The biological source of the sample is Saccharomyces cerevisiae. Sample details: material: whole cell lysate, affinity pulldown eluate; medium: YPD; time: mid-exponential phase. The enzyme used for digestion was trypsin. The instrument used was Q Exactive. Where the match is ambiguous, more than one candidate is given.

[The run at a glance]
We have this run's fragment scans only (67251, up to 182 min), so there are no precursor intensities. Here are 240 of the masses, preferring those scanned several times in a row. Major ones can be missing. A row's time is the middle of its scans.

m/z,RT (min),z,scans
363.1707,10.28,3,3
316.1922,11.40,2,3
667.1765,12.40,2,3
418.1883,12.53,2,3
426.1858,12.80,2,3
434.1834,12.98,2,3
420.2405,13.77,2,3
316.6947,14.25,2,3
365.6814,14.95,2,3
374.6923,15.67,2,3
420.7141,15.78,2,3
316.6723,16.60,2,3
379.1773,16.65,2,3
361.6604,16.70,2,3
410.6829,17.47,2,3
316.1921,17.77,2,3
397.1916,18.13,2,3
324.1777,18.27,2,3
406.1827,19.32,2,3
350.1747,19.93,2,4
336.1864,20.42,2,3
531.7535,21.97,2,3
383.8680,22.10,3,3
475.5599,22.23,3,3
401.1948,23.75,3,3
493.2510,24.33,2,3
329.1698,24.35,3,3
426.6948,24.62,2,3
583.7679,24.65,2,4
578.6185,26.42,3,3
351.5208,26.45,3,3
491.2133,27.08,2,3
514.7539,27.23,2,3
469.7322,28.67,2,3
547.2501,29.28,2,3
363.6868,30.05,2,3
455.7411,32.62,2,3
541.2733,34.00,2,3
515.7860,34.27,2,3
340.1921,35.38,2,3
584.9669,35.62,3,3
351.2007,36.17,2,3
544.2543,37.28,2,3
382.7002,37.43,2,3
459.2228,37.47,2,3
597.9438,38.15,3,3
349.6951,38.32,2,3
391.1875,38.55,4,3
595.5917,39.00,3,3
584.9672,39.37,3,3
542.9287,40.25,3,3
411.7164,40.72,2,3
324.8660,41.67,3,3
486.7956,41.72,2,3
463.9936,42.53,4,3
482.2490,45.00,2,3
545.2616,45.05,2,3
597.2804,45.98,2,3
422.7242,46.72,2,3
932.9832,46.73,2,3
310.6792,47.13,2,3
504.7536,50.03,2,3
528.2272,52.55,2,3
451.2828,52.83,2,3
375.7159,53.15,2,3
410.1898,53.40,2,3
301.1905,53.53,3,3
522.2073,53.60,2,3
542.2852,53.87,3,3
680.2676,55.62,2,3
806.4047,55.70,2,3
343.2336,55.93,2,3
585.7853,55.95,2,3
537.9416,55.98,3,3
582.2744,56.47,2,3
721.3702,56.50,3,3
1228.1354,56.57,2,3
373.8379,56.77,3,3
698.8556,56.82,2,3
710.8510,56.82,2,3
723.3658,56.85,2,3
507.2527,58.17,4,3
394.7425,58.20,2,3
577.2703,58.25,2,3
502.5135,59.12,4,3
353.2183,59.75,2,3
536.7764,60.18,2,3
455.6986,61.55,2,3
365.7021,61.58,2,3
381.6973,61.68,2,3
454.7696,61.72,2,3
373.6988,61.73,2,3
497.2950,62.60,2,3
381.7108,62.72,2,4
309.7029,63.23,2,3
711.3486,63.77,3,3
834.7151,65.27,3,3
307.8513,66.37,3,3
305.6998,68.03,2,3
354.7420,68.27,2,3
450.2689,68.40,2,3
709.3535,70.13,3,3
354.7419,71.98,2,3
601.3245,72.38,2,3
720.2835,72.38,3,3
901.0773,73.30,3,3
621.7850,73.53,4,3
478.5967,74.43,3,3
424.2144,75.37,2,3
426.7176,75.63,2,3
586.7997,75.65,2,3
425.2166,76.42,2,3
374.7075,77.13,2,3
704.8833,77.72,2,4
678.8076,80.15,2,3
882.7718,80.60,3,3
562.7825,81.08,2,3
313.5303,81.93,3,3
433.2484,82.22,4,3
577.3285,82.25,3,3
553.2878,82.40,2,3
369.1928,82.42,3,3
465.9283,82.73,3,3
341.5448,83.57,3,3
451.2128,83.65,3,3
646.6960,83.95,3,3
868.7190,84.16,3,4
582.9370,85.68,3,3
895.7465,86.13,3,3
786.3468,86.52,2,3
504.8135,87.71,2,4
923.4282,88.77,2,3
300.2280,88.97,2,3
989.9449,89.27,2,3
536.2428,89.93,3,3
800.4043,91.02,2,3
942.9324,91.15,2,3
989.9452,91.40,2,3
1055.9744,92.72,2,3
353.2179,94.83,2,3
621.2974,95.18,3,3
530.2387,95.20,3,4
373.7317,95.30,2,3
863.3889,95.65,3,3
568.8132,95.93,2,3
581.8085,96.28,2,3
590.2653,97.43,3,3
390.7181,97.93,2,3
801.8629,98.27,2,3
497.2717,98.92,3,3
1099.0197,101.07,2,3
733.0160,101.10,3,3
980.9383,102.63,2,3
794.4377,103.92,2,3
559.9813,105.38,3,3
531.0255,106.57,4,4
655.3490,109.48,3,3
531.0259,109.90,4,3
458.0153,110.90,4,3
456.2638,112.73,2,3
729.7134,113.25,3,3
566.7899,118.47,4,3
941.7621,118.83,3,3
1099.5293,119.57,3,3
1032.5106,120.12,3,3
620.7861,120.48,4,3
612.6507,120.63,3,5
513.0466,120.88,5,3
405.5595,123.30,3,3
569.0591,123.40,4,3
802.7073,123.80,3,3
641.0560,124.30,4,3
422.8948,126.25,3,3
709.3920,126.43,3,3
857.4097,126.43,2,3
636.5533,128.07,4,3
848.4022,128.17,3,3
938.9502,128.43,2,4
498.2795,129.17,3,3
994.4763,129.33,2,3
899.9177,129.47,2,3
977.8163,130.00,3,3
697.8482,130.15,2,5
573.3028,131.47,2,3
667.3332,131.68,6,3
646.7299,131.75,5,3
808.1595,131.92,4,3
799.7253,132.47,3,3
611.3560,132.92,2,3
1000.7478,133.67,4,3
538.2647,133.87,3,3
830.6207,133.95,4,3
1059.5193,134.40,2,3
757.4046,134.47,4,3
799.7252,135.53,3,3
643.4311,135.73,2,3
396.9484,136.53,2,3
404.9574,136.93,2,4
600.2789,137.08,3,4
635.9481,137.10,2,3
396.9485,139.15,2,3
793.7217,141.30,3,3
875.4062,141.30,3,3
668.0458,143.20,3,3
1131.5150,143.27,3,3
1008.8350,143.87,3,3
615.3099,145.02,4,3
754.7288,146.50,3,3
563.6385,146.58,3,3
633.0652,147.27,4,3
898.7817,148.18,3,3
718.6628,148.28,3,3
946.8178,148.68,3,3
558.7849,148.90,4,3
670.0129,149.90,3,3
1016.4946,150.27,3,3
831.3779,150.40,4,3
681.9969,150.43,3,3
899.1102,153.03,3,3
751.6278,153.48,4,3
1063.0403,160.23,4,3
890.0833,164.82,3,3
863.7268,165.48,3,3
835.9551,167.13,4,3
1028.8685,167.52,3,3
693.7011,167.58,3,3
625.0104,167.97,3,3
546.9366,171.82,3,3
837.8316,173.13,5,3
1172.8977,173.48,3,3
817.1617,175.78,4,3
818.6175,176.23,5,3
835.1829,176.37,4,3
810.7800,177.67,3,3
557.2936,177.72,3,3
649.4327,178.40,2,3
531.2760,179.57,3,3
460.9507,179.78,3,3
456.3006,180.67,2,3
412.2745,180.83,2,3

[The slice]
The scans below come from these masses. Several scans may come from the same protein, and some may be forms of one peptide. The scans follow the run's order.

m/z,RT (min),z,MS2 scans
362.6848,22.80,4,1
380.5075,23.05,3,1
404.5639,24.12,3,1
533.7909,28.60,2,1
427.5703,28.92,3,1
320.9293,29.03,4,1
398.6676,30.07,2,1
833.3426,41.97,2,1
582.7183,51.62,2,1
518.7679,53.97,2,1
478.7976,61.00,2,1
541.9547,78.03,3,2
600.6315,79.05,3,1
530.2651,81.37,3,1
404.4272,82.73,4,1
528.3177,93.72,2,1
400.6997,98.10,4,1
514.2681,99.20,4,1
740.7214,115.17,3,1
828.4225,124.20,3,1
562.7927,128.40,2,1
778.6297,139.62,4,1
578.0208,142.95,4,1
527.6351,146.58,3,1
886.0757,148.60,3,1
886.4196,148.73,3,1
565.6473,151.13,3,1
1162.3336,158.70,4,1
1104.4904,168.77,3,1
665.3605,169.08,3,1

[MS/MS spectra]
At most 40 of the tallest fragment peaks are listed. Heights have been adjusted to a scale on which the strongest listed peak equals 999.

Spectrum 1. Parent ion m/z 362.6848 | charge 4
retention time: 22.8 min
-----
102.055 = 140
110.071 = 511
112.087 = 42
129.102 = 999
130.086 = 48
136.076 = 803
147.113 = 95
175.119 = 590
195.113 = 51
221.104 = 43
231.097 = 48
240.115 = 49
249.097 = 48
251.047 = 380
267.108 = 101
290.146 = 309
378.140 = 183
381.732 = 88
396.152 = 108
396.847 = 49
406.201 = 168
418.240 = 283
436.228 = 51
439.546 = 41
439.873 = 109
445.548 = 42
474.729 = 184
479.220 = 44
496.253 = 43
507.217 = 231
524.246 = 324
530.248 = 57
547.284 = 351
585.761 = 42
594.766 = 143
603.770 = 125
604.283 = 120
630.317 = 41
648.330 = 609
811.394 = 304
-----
Sequences that fit:
- IKEEHYTEKDR (secure, 99%)
Protein: U3 small nucleolar RNA-associated protein 8 (UTP8, P53276)
Peak assignments: Y immonium = 136.076, y(5) = 648.330, y(1) = 175.119, H immonium = 110.071, y(4) = 547.284, int KEEH = 524.246, y(2) = 290.146, y(6) = 811.394, y(3) = 418.240, y(7)++ = 474.729, int EEH-H2O = 378.140, y(6)++ = 406.201, y(9)-H2O++ = 594.766, E immonium = 102.055, y(9)++ = 603.770, int EEH = 396.152, int EH = 267.108, int EH-H2O = 249.097, int TE = 231.097, R-NH3 immonium = 112.087, y(10)+++ = 445.548, y(5)-H2O = 630.317

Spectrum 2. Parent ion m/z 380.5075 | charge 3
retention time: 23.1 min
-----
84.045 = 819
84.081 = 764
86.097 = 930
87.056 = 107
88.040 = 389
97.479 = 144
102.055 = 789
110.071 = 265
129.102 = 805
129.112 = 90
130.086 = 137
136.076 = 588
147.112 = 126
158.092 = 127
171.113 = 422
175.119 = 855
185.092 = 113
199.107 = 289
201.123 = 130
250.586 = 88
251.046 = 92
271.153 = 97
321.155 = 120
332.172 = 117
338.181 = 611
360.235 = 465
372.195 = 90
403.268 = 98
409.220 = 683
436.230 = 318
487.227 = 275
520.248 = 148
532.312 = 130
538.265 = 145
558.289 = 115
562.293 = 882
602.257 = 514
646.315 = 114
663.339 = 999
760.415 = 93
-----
Sequences that fit:
- NRTDDEAYR (secure, 99%)
Protein: Phosphatidylinositol 4-kinase PIK1 (PIK1, P39104)
Peak assignments: y(1) = 175.119, E-H2O immonium = 84.045, E immonium = 102.055, y(3) = 409.220, y(2) = 338.181, Y immonium = 136.076, b(5) = 602.257, D immonium = 88.040, b(4) = 487.227, y(4)-H2O = 520.248, y(4) = 538.265, y(1)-NH3 = 158.092, y(2)-NH3 = 321.155, a(1) = 87.056, b(2) = 271.153, b(3) = 372.195

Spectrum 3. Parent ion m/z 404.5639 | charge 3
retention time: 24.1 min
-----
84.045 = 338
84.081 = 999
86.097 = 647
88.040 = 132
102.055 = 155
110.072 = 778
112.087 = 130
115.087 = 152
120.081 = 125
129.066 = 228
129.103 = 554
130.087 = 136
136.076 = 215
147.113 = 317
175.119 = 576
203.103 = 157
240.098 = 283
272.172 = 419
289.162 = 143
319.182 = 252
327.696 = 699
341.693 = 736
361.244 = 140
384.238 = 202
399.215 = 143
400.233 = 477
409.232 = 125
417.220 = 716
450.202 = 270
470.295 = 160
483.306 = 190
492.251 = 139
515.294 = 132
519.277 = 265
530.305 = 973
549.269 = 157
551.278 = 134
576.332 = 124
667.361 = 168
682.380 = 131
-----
Sequences that fit:
- KRYPHLQNR (secure, 99%)
Protein: DNA-directed RNA polymerase I subunit RPA135 (RPA135, P22138)
Peak assignments: K-NH3 immonium = 84.081, y(4) = 530.305, H immonium = 110.072, b(5)++ = 341.693, y(3) = 417.220, L/I immonium = 86.097, y(1) = 175.119, Q-NH3 immonium = 84.045, Y immonium = 136.076, y(5) = 667.361, y(2) = 289.162, b(5) = 682.380, R-NH3 immonium = 112.087

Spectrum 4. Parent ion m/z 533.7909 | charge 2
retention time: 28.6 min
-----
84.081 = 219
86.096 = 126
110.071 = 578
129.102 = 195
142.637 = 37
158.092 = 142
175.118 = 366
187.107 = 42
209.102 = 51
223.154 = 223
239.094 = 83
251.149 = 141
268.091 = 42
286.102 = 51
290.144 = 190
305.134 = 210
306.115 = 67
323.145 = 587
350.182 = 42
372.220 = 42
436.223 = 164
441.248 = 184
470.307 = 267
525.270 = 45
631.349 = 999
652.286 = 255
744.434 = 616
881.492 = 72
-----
Sequences that fit:
- NAHIVGATQR (probable, 90%)
Protein: Translation initiation factor eIF2 assembly protein (CDC123, Q05791)
Peak assignments: y(6) = 631.349, y(7) = 744.434, b(3) = 323.145, H immonium = 110.071, y(1) = 175.118, int HI-CO = 223.154, b(3)-H2O = 305.134, y(8)++ = 441.248, b(4) = 436.223, a(2) = 158.092, int HI = 251.149, L/I immonium = 86.096, y(8) = 881.492, b(3)-NH3 = 306.115, int AH = 209.102, precursor-NH3++ = 525.270

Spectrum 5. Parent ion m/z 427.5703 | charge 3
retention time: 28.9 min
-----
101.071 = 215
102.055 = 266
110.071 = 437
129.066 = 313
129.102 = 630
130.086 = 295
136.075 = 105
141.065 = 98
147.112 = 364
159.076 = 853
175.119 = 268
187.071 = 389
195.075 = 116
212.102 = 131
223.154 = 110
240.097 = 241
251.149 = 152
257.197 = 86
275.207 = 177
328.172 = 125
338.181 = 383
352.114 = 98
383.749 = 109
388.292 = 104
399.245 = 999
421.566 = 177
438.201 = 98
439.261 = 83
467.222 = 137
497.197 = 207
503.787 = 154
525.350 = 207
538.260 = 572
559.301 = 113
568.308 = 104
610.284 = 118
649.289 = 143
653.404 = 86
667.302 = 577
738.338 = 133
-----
Sequences that fit:
- QQEEIQHIKK (secure, 99%)
Protein: ABC transporter ATP-binding protein ARB1 (ARB1, P40024)
Peak assignments: y(1)-H2O = 129.102, H immonium = 110.071, y(1) = 147.112, y(1)-NH3 = 130.086, E immonium = 102.055, b(2)-NH3 = 240.097, a(1) = 101.071, y(4) = 525.350, b(4)-H2O = 497.197, y(2) = 275.207, precursor-H2O+++ = 421.566, y(8)-H2O++ = 503.787, b(6)-H2O = 738.338, b(5)-H2O = 610.284, y(6)++ = 383.749, y(9)-NH3++ = 568.308, y(3) = 388.292, b(7)-H2O++ = 438.201, y(5) = 653.404, y(2)-H2O = 257.197, y(7)-H2O++ = 439.261

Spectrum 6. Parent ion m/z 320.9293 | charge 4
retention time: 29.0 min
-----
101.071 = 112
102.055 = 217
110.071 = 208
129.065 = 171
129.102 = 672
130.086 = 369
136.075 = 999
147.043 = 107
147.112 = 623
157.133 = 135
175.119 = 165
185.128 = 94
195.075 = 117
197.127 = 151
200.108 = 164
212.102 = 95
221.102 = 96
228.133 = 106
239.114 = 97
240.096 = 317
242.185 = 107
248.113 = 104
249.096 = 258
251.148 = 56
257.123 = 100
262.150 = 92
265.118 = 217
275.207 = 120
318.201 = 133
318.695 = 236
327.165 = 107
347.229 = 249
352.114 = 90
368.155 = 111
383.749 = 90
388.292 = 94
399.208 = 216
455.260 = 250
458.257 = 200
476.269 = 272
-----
Same neutral mass as scan 5, at another charge and at about the same time. Shared peaks include scan 5's y(1), y(2), y(3) and y(6)++.
Sequences that fit:
- QQEEIQHIKK (secure, 99%)
Protein: ABC transporter ATP-binding protein ARB1 (ARB1, P40024)
Peak assignments: y(1)-H2O = 129.102, y(1) = 147.112, y(1)-NH3 = 130.086, b(2)-NH3 = 240.096, y(5)-NH3++ = 318.695, E immonium = 102.055, H immonium = 110.071, y(2) = 275.207, a(1) = 101.071, b(3)-H2O = 368.155, b(2) = 257.123, b(2)-H2O = 239.114, y(3) = 388.292, y(6)++ = 383.749

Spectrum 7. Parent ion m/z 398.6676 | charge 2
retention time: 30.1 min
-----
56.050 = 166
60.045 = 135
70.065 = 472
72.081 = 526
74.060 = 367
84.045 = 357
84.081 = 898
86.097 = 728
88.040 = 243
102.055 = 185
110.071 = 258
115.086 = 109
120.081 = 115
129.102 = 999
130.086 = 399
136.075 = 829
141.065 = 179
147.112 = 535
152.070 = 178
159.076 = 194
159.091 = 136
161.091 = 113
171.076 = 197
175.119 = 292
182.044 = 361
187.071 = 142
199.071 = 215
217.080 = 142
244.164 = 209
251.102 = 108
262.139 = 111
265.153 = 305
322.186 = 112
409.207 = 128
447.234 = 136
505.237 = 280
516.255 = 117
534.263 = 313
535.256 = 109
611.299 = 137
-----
Sequences that fit:
- DM(+15.99)SGGWK (favoured, 75%)
- none of these (outside chance, 25%)
Protein: ABC transporter ATP-binding protein ARB1 (ARB1, P40024), if the peptide is right
Peak assignments: y(1)-H2O = 129.102, K-NH3 immonium = 84.081, y(1) = 147.112, y(1)-NH3 = 130.086, y(5) = 534.263, a(1) = 88.040, b(2)-CH4SO = 199.071, W immonium = 159.091, y(4) = 447.234, S immonium = 60.045, y(5)-H2O = 516.255

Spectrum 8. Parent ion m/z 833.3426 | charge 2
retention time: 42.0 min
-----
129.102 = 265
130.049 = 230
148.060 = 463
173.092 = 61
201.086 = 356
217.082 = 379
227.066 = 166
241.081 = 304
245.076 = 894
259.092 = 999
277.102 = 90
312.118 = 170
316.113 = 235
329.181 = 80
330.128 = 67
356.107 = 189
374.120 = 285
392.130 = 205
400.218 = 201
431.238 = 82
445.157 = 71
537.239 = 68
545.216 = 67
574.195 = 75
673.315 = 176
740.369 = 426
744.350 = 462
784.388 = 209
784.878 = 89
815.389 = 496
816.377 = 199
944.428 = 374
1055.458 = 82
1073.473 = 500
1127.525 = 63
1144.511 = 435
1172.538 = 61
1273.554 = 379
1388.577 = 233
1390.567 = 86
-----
Sequences that fit: no peptide assigned

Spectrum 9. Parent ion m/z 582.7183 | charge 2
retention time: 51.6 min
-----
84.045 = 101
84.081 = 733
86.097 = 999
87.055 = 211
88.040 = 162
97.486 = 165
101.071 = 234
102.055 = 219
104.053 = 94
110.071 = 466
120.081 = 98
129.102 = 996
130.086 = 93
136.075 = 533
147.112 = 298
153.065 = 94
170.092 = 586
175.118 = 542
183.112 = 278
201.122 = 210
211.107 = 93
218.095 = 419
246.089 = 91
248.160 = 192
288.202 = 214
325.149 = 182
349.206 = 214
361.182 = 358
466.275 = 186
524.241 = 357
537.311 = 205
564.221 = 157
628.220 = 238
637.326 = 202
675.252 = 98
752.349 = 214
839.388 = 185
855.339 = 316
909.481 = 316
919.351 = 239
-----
Sequences that fit:
- NMYQC(+45.99)QM(+15.99)GK (probable, 90%)
Protein: DNA-directed RNA polymerase I subunit RPA135 (RPA135, P22138)
Peak assignments: y(1)-H2O = 129.102, K-NH3 immonium = 84.081, Y immonium = 136.075, a(2) = 218.095, y(1) = 147.112, y(7) = 919.351, y(5) = 628.220, Q immonium = 101.071, a(1) = 87.055, Q-NH3 immonium = 84.045, M immonium = 104.053, y(1)-NH3 = 130.086, b(2) = 246.089

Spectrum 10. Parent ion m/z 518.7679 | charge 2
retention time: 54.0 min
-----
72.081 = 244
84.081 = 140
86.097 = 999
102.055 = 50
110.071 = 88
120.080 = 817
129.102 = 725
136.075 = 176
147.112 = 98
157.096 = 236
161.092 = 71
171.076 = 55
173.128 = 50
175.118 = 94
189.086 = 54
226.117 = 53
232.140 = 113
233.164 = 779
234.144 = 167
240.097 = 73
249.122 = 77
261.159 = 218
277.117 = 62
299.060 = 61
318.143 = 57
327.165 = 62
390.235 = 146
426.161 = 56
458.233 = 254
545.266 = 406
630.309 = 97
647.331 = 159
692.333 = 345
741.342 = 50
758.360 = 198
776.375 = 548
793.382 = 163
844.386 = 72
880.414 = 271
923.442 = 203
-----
Sequences that fit:
- LFEQEGVSK (secure, 99%)
Protein: Transaldolase (TAL1, P15019)
Peak assignments: L/I immonium = 86.097, F immonium = 120.080, a(2) = 233.164, y(1)-H2O = 129.102, y(7) = 776.375, V immonium = 72.081, int GV = 157.096, b(2) = 261.159, y(8) = 923.442, y(7)-H2O = 758.360, y(2) = 234.144, y(6) = 647.331, y(4) = 390.235, K-NH3 immonium = 84.081, y(1) = 147.112, y(6)-NH3 = 630.309, int FE-CO = 249.122, int FE = 277.117, E immonium = 102.055

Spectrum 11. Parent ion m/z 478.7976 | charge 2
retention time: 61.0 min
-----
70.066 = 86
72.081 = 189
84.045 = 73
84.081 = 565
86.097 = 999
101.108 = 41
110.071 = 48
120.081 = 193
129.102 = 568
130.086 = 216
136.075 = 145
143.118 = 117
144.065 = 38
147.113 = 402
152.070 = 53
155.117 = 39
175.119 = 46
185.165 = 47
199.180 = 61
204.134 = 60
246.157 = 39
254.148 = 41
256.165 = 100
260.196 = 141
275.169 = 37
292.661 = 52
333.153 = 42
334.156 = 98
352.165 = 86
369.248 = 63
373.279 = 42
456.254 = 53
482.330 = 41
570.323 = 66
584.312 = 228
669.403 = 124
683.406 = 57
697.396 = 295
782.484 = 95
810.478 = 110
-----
Sequences that fit:
- RGELQLIK (secure, 98%)
Protein: DNA polymerase epsilon catalytic subunit A (POL2, P21951)
Peak assignments: L/I immonium = 86.097, y(1)-H2O = 129.102, K-NH3 immonium = 84.081, y(1) = 147.113, b(6) = 697.396, b(5) = 584.312, y(1)-NH3 = 130.086, y(2) = 260.196, a(6) = 669.403, b(7) = 810.478, a(7) = 782.484, E-H2O immonium = 84.045, b(4) = 456.254, b(5)++ = 292.661, y(3) = 373.279, K immonium = 101.108

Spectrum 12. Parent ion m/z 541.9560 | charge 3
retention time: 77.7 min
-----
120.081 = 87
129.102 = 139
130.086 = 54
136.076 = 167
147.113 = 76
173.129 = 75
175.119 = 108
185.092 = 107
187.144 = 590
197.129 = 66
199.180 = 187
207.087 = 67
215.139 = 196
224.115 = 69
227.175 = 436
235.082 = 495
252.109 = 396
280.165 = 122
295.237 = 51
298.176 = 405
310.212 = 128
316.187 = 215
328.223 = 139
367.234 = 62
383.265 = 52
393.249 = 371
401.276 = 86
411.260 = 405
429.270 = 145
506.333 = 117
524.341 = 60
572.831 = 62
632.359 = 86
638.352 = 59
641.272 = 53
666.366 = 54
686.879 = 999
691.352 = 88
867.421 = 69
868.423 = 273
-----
Sequences that fit:
- NHPMAIIRPSFANR (probable, 90%)
Protein: DNA-directed RNA polymerase I subunit RPA135 (RPA135, P22138)
Peak assignments: y(12)++ = 686.879, b(2)-NH3 = 235.082, b(2) = 252.109, y(1) = 175.119, y(6) = 691.352, F immonium = 120.081, a(2) = 224.115, y(10)++ = 572.831, y(11)++ = 638.352

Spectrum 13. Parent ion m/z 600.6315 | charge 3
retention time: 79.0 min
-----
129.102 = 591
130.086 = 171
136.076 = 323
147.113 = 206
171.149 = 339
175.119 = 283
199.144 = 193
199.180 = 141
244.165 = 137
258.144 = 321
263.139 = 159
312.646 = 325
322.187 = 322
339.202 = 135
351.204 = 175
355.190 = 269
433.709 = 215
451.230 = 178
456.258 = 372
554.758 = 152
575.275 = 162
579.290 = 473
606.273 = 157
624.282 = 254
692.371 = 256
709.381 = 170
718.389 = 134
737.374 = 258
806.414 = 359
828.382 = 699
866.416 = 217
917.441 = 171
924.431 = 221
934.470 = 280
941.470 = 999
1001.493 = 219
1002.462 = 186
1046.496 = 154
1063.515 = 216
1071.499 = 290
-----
Sequences that fit:
- HRDQSIEQNLQEFR (secure, 99%)
Protein: Glutamine--tRNA ligase (GLN4, P13188)
Peak assignments: y(4) = 579.290, y(6) = 806.414, b(5)++ = 312.646, y(2) = 322.187, y(1) = 175.119, y(7) = 934.470, b(6) = 737.374, y(5) = 692.371, b(5) = 624.282, b(7) = 866.416, y(8) = 1063.515, b(7)++ = 433.709, y(3) = 451.230, y(7)-NH3 = 917.441, b(5)-H2O = 606.273, y(8)-NH3 = 1046.496, b(9)++ = 554.758

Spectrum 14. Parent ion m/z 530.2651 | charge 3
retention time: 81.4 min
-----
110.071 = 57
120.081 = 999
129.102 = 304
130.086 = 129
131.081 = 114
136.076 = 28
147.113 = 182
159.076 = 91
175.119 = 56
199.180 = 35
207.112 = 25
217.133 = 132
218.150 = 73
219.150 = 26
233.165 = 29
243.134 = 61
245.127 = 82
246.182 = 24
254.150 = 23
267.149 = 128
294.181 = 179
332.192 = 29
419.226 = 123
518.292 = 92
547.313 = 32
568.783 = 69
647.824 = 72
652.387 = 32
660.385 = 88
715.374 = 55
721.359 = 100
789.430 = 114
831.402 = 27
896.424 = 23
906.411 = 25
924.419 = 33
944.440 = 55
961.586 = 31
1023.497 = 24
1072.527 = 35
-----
Sequences that fit:
- FFDRPSSSFVSNAK (secure, 99%)
Protein: Growth regulation protein (WHI2, P12611)
Peak assignments: F immonium = 120.081, y(1)-H2O = 129.102, y(1) = 147.113, y(1)-NH3 = 130.086, a(2) = 267.149, y(4) = 419.226, y(13)++ = 721.359, y(5) = 518.292, y(2) = 218.150, y(12)++ = 647.824, b(8) = 924.419, y(3) = 332.192, b(8)-H2O = 906.411, a(8) = 896.424

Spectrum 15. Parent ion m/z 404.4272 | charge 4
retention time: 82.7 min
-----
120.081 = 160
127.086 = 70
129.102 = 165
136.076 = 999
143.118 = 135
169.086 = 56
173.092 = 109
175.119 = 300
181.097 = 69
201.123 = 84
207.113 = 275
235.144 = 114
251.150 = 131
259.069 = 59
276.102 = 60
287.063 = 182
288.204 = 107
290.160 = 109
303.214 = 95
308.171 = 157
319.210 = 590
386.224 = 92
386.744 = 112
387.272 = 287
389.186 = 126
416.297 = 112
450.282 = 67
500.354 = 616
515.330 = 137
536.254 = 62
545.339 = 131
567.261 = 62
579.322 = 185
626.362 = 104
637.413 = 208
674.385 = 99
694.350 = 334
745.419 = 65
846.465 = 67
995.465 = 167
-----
Sequences that fit:
- AYVC(+45.99)HC(+45.99)TAEEIKR (secure, 99%)
Protein: Glutamine--tRNA ligase (GLN4, P13188)
Peak assignments: Y immonium = 136.076, y(1) = 175.119, a(2) = 207.113, y(8) = 995.465, y(4) = 545.339, y(3) = 416.297, y(5) = 674.385, y(2) = 303.214, y(7) = 846.465, y(6) = 745.419

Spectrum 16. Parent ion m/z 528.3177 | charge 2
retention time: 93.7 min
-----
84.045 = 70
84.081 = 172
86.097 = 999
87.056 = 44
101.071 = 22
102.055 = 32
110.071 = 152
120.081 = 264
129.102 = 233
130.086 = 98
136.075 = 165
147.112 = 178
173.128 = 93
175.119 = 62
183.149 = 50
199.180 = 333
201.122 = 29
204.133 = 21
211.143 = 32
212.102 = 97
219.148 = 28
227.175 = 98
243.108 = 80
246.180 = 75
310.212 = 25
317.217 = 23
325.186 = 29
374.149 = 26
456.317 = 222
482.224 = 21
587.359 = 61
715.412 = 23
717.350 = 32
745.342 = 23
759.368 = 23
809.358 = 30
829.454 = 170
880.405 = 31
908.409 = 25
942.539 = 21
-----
Sequences that fit:
- LLNQMPIVK (secure, 99%)
Protein: DNA polymerase epsilon catalytic subunit A (POL2, P21951)
Peak assignments: L/I immonium = 86.097, a(2) = 199.180, y(1)-H2O = 129.102, y(4) = 456.317, y(1) = 147.112, K-NH3 immonium = 84.081, y(7) = 829.454, b(2) = 227.175, y(1)-NH3 = 130.086, int NQ = 243.108, y(2) = 246.180, Q-NH3 immonium = 84.045, y(5) = 587.359, int PI-CO = 183.149, N immonium = 87.056, int PI = 211.143, int NQM = 374.149, int PIV = 310.212, y(6) = 715.412, Q immonium = 101.071, y(8) = 942.539

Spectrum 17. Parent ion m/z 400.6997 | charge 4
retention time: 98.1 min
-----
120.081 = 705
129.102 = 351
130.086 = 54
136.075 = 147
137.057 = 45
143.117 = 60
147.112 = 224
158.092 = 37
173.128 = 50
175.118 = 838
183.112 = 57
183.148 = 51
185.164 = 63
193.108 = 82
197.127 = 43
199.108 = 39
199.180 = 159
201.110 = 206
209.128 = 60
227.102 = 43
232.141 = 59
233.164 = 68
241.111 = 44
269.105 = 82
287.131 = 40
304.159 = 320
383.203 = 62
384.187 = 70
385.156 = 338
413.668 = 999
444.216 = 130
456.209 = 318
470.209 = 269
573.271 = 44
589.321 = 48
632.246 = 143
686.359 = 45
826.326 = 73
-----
Sequences that fit:
- HMFSEHGLFIPER (secure, 99%)
Protein: Cytoplasmic 60S subunit biogenesis factor REH1 (REH1, Q06709)
Peak assignments: b(7)++ = 413.668, y(1) = 175.118, F immonium = 120.081, b(6)++ = 385.156, y(2) = 304.159, b(8)++ = 470.209, y(3)++ = 201.110, b(5) = 632.246, b(2) = 269.105, b(7) = 826.326, y(3)-NH3 = 384.187, y(3)-H2O = 383.203, a(2) = 241.111, int PE = 227.102, y(2)-NH3 = 287.131, int PE-CO = 199.108, y(1)-NH3 = 158.092

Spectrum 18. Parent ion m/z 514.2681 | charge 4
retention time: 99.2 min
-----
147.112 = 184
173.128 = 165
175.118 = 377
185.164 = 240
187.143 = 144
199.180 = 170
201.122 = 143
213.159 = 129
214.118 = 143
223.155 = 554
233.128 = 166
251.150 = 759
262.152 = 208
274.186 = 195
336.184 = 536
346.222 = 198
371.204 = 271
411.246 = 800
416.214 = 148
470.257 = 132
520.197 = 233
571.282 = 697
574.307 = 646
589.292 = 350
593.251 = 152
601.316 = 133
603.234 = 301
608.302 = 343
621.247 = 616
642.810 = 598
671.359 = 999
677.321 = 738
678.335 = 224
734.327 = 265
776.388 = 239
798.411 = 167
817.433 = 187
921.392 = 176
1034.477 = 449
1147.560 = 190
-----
Sequences that fit:
- HLIEDIREYDVPYHVR (secure, 99%)
Protein: DNA polymerase epsilon catalytic subunit A (POL2, P21951)
Peak assignments: y(5) = 671.359, y(3) = 411.246, b(2) = 251.150, y(4) = 574.307, b(10)++ = 642.810, a(2) = 223.155, y(5)++ = 336.184, y(1) = 175.118, b(5) = 608.302, b(3)-H2O = 346.222, y(2) = 274.186

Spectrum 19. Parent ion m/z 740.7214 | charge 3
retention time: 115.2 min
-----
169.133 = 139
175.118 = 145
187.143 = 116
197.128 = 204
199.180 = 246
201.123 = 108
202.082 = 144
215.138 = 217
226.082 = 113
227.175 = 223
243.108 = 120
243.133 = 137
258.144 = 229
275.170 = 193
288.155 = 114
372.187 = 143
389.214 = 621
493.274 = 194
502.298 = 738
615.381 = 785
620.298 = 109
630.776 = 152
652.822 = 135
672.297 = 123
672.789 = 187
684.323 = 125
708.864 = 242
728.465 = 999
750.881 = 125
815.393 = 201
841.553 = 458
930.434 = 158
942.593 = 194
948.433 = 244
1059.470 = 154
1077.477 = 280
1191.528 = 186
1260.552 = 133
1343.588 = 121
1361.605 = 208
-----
Sequences that fit:
- ELIHPNEDENSTLLILNQK (secure, 99%)
Protein: Thiamine pyrophosphokinase (THI80, P35202)
Peak assignments: y(6) = 728.465, y(5) = 615.381, y(4) = 502.298, y(3) = 389.214, y(7) = 841.553, b(9) = 1077.477, int LI-CO = 199.180, b(8) = 948.433, y(2)-NH3 = 258.144, int LI = 227.175, a(2) = 215.138, b(12)-H2O = 1361.605, b(7)-H2O = 815.393, y(8) = 942.593, b(4) = 493.274, y(2) = 275.170, b(10) = 1191.528, b(8)-H2O = 930.434, b(9)-H2O = 1059.470, b(11)-H2O++ = 630.776, int NS = 202.082, y(3)-NH3 = 372.187, b(2) = 243.133, b(11)-H2O = 1260.552, int NQ = 243.108

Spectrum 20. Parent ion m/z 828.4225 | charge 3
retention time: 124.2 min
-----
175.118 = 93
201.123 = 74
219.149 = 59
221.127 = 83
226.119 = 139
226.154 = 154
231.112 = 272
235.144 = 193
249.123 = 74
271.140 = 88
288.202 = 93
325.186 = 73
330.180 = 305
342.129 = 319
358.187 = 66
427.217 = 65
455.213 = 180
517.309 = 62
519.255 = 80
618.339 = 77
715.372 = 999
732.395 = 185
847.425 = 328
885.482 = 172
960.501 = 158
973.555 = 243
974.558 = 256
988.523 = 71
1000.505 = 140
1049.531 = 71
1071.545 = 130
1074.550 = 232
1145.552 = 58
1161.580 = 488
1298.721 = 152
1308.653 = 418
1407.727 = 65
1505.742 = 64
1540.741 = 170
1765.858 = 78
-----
Sequences that fit: no peptide assigned

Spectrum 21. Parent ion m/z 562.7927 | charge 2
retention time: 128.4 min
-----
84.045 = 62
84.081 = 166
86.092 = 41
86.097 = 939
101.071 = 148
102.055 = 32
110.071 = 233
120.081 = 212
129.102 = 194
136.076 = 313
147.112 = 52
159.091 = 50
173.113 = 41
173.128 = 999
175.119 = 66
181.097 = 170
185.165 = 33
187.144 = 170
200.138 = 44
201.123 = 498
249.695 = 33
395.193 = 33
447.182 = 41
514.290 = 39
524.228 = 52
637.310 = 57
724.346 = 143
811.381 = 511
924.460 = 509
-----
Sequences that fit:
- TVISSLSLC(+45.99)R (secure, 99%)
Protein: Growth regulation protein (WHI2, P12611)
Peak assignments: a(2) = 173.128, L/I immonium = 86.097, y(7) = 811.381, y(8) = 924.460, b(2) = 201.123, y(6) = 724.346, y(1) = 175.119, y(5) = 637.310, y(4) = 524.228

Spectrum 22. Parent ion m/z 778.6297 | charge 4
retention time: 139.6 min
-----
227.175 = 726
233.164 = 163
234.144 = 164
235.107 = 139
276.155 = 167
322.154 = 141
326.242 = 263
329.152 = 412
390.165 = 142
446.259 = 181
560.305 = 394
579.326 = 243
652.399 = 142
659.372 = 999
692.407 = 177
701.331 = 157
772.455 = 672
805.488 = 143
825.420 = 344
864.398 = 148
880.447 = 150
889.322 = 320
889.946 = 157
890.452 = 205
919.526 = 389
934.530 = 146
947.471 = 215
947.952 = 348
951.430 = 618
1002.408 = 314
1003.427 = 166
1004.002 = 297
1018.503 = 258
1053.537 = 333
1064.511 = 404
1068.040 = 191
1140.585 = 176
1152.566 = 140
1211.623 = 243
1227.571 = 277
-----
Sequences that fit:
- MSPYELVQHKEESDEIGGYFIVNGIEK (uncertain, 60%)
- none of these (uncertain, 40%)
Protein: DNA-directed RNA polymerase I subunit RPA135 (RPA135, P22138), if the peptide is right
Peak assignments: y(6) = 659.372, y(7) = 772.455, y(5) = 560.305, y(8) = 919.526, y(4) = 446.259, y(2) = 276.155, int PYE = 390.165

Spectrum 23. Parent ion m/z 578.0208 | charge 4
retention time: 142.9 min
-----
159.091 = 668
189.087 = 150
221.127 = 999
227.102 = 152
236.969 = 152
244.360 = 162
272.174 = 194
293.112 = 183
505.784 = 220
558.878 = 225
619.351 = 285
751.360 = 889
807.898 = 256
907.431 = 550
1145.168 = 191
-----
Sequences that fit:
- ESYEWLC(+45.99)DQVHVFRPAQR (uncertain, 60%)
- none of these (uncertain, 40%)
Protein: Glutamine--tRNA ligase (GLN4, P13188), if the peptide is right
Peak assignments: y(12)++ = 751.360, W immonium = 159.091, y(10)++ = 619.351, y(13)++ = 807.898, y(8)++ = 505.784, int YE = 293.112, a(2) = 189.087

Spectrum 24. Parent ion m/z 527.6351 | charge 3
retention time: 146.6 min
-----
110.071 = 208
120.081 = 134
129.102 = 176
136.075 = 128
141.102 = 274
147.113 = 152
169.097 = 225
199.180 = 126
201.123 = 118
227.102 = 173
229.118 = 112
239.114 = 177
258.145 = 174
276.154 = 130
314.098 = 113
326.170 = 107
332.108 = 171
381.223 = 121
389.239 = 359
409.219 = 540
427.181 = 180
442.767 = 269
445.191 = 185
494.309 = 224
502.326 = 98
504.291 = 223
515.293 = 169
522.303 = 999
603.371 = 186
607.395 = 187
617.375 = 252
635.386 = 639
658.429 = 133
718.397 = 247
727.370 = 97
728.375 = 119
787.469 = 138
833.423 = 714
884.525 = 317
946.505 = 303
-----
Sequences that fit:
- HTGLLLLDDTILEK (secure, 99%)
Protein: Prephenate dehydrogenase [NADP(+)] (TYR1, P20049)
Peak assignments: b(5) = 522.303, y(7) = 833.423, b(6) = 635.386, b(4) = 409.219, y(3) = 389.239, y(8) = 946.505, b(6)-H2O = 617.375, y(6) = 718.397, a(5) = 494.309, b(5)-H2O = 504.291, H immonium = 110.071, a(6) = 607.395, y(5) = 603.371, int LDDT = 445.191, b(2) = 239.114, y(1)-H2O = 129.102, y(2)-H2O = 258.145, int DDT = 332.108, y(1) = 147.113, y(2) = 276.154, a(4) = 381.223, int LD-CO = 201.123, int DDT-H2O = 314.098, int LD = 229.118, y(4) = 502.326

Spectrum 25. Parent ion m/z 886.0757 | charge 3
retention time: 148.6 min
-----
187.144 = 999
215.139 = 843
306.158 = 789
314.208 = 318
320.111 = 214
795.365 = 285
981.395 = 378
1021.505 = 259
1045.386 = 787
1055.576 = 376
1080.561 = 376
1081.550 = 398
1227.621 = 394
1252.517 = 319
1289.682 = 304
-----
Sequences that fit:
- TLVLVSHSQDFLN(+0.98)GVC(+45.99)TNM(+15.99)IDMR (probable, 85%)
- none of these (outside chance, 15%)
Protein: ABC transporter ATP-binding protein ARB1 (ARB1, P40024)
Peak assignments: a(2) = 187.144, b(2) = 215.139, y(2) = 306.158, y(8) = 1045.386, b(11) = 1227.621, y(8)-CH4SO = 981.395, b(10) = 1080.561, b(3) = 314.208, y(6) = 795.365

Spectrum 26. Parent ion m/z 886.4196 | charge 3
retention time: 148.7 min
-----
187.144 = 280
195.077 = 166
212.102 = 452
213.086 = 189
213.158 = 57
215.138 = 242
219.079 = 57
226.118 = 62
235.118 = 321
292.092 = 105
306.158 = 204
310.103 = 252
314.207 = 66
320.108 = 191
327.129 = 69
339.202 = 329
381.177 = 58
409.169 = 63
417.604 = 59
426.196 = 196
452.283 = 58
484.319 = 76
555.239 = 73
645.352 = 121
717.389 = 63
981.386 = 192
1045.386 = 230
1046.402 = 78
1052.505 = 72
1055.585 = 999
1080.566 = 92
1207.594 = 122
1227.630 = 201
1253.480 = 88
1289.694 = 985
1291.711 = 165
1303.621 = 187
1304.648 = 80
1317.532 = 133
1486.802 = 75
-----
Sequences that fit:
- TLVLVSHSQDFLNGVC(+45.99)TNM(+15.99)IDMR at M+2 (favoured, 80%)
- TLVLVSHSQDFLN(+0.98)GVC(+45.99)TNM(+15.99)IDMR at M+1 (outside chance, 5%)
Protein: ABC transporter ATP-binding protein ARB1 (ARB1, P40024)
Peak assignments, assuming the first: a(2) = 187.144, b(2) = 215.138, y(8) = 1045.386, y(2) = 306.158, b(11) = 1227.630, y(8)-CH4SO = 981.386, b(10) = 1080.566, b(3) = 314.207

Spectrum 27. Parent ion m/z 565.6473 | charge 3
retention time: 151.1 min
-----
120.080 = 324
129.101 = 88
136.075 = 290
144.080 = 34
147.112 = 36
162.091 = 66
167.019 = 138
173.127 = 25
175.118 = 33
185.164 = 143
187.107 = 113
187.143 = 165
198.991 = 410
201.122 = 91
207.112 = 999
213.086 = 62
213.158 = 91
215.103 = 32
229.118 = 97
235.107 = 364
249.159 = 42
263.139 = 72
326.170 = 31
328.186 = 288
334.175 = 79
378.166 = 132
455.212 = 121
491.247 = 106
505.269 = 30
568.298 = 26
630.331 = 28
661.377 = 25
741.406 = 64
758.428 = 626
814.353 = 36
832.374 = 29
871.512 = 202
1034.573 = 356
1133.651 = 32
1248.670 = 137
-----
Sequences that fit:
- SFVLDVYIPRPFNK (secure, 99%)
Protein: Translation initiation factor eIF2 assembly protein (CDC123, Q05791)
Peak assignments: a(2) = 207.112, y(6) = 758.428, b(2) = 235.107, F immonium = 120.080, Y immonium = 136.075, int VLD = 328.186, y(7) = 871.512, int VL-CO = 185.164, y(10) = 1248.670, int DVY = 378.166, int DV-CO = 187.107, int LDVY = 491.247, int LD = 229.118, int VL = 213.158, int LD-CO = 201.122, y(1)-H2O = 129.101, b(3) = 334.175, int VY = 263.139, y(6)-NH3 = 741.406, y(1) = 147.112, int DV = 215.103, y(9) = 1133.651, y(5) = 661.377

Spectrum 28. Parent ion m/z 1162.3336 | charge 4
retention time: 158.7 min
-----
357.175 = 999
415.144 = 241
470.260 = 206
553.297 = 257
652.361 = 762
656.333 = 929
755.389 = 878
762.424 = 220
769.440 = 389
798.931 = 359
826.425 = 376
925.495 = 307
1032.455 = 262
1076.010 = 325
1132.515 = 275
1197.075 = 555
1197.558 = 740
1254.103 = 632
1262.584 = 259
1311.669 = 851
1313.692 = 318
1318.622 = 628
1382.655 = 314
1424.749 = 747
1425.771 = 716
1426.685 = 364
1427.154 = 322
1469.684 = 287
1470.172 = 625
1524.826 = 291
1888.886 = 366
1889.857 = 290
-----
Sequences that fit:
- NIEITVVKPDSDIVALSSEEINQYVTQIEQEKQEQQEQDK at M+1 (uncertain, 45%)
- NIEITVVKPDSDIVALSSEEIN(+0.98)QYVTQIEQEKQEQQEQDK (outside chance, 35%)
- NIEITVVKPDSDIVALSSEEINQ(+0.98)YVTQIEQEKQEQQEQDK (outside chance, 5%)
Protein: Proteasome subunit alpha type-4 (PRE6, P40303)
Peak assignments, assuming the first: b(3) = 357.175, b(12)++ = 656.333, b(12) = 1311.669, b(6)-H2O = 652.361, b(13) = 1424.749, y(19)++ = 1197.075, b(7) = 769.440, y(15) = 1888.886, y(17)++ = 1076.010, y(22)++ = 1382.655, y(24)++ = 1469.684, y(8) = 1032.455, b(5)-H2O = 553.297, int PDSD = 415.144, b(14)++ = 762.424, b(4) = 470.260

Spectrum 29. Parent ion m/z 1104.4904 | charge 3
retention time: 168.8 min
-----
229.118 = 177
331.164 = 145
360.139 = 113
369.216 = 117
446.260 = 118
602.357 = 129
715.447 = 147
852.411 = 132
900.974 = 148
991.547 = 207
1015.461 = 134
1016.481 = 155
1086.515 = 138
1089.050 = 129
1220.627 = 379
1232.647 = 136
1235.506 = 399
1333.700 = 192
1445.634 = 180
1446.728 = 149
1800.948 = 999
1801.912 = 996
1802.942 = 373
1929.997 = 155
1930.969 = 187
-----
Sequences that fit:
- LDEDGLPYIGTYVEEGDPIC(+45.99)AYFDDTLNK (probable, 90%)
Protein: DNA-directed RNA polymerase I subunit RPA135 (RPA135, P22138)
Peak assignments: y(10) = 1235.506, y(12) = 1445.634, b(2) = 229.118, b(9) = 1016.481, y(9) = 1086.515, y(8) = 1015.461, y(7) = 852.411, int PIC(+45.99) = 360.139

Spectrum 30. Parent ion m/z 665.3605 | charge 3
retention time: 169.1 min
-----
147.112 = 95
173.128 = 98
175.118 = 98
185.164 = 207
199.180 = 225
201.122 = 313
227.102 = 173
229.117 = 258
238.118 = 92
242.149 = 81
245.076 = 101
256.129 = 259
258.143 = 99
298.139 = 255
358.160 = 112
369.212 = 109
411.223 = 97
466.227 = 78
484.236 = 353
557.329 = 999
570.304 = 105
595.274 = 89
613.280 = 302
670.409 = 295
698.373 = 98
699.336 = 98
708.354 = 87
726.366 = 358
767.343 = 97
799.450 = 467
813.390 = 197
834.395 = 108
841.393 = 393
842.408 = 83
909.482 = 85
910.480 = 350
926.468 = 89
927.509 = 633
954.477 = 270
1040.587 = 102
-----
Sequences that fit:
- IDPSAIDELLQELPEALK (secure, 99%)
Protein: DNA polymerase epsilon catalytic subunit A (POL2, P21951)
Peak assignments: y(5) = 557.329, y(8) = 927.509, y(7) = 799.450, b(8) = 841.393, b(5) = 484.236, y(8)-NH3 = 910.480, a(2) = 201.122, int PSAIDE = 613.280, y(6) = 670.409, b(9) = 954.477, int PSA = 256.129, b(2) = 229.117, int PEA = 298.139, a(8) = 813.390, int PE = 227.102, int IDE = 358.160, int PSAI = 369.212, y(9) = 1040.587, int DE = 245.076, int LPEA = 411.223, y(1) = 147.112, int PSA-H2O = 238.118, y(8)-H2O = 909.482, int LQ = 242.149, b(5)-H2O = 466.227

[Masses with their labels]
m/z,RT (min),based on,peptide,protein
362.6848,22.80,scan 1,IKEEHYTEKDR,UTP8
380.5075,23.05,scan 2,NRTDDEAYR,PIK1
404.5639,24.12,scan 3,KRYPHLQNR,RPA135
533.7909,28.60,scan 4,NAHIVGATQR,CDC123
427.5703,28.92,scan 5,QQEEIQHIKK,ARB1
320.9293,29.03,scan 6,QQEEIQHIKK,ARB1
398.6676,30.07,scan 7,DM(+15.99)SGGWK (uncertain),"ARB1, if the peptide is right"
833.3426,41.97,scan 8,not assigned,-
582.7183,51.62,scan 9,NMYQC(+45.99)QM(+15.99)GK,RPA135
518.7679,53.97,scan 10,LFEQEGVSK,TAL1
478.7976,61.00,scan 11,RGELQLIK,POL2
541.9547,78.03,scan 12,NHPMAIIRPSFANR,RPA135
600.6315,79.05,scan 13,HRDQSIEQNLQEFR,GLN4
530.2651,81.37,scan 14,FFDRPSSSFVSNAK,WHI2
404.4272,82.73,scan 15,AYVC(+45.99)HC(+45.99)TAEEIKR,GLN4
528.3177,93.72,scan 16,LLNQMPIVK,POL2
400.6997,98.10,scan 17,HMFSEHGLFIPER,REH1
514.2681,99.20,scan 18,HLIEDIREYDVPYHVR,POL2
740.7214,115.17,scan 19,ELIHPNEDENSTLLILNQK,THI80
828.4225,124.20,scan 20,not assigned,-
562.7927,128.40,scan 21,TVISSLSLC(+45.99)R,WHI2
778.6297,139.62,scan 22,MSPYELVQHKEESDEIGGYFIVNGIEK (uncertain),"RPA135, if the peptide is right"
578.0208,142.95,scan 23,ESYEWLC(+45.99)DQVHVFRPAQR (uncertain),"GLN4, if the peptide is right"
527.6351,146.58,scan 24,HTGLLLLDDTILEK,TYR1
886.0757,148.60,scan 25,TLVLVSHSQDFLN(+0.98)GVC(+45.99)TNM(+15.99)IDMR,ARB1
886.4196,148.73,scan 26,TLVLVSHSQDFLNGVC(+45.99)TNM(+15.99)IDMR at M+2 (uncertain),ARB1
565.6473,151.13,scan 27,SFVLDVYIPRPFNK,CDC123
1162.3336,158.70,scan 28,NIEITVVKPDSDIVALSSEEINQYVTQIEQEKQEQQEQDK at M+1 (uncertain),PRE6
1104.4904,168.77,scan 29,LDEDGLPYIGTYVEEGDPIC(+45.99)AYFDDTLNK,RPA135
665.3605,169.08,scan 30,IDPSAIDELLQELPEALK,POL2

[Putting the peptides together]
- Scans 3, 9, 12 and 29: 4 peptides of DNA-directed RNA polymerase I subunit RPA135 (RPA135, P22138). These scans cover residues 212-225, 315-323, 715-723 and 840-868 of its 1203 residues. Scan 22 may belong here too.
- Scans 4 and 27: 2 peptides of Translation initiation factor eIF2 assembly protein (CDC123, Q05791). These scans cover residues 204-213 and 248-261 of its 360 residues.
- Scans 5, 6, 25 and 26: 2 peptides of ABC transporter ATP-binding protein ARB1 (ARB1, P40024). These scans cover residues 275-297 and 329-338 of its 610 residues. Scan 7 may belong here too.
- Scans 11, 16, 18 and 30: 4 peptides of DNA polymerase epsilon catalytic subunit A (POL2, P21951). These scans cover residues 237-252, 576-593, 989-996 and 1606-1614 of its 2222 residues.
- Scans 13 and 15: 2 peptides of Glutamine--tRNA ligase (GLN4, P13188). These scans cover residues 343-355 and 374-387 of its 809 residues. Scan 23 may belong here too.
- Scans 14 and 21: 2 peptides of Growth regulation protein (WHI2, P12611). These scans cover residues 124-137 and 283-292 of its 486 residues.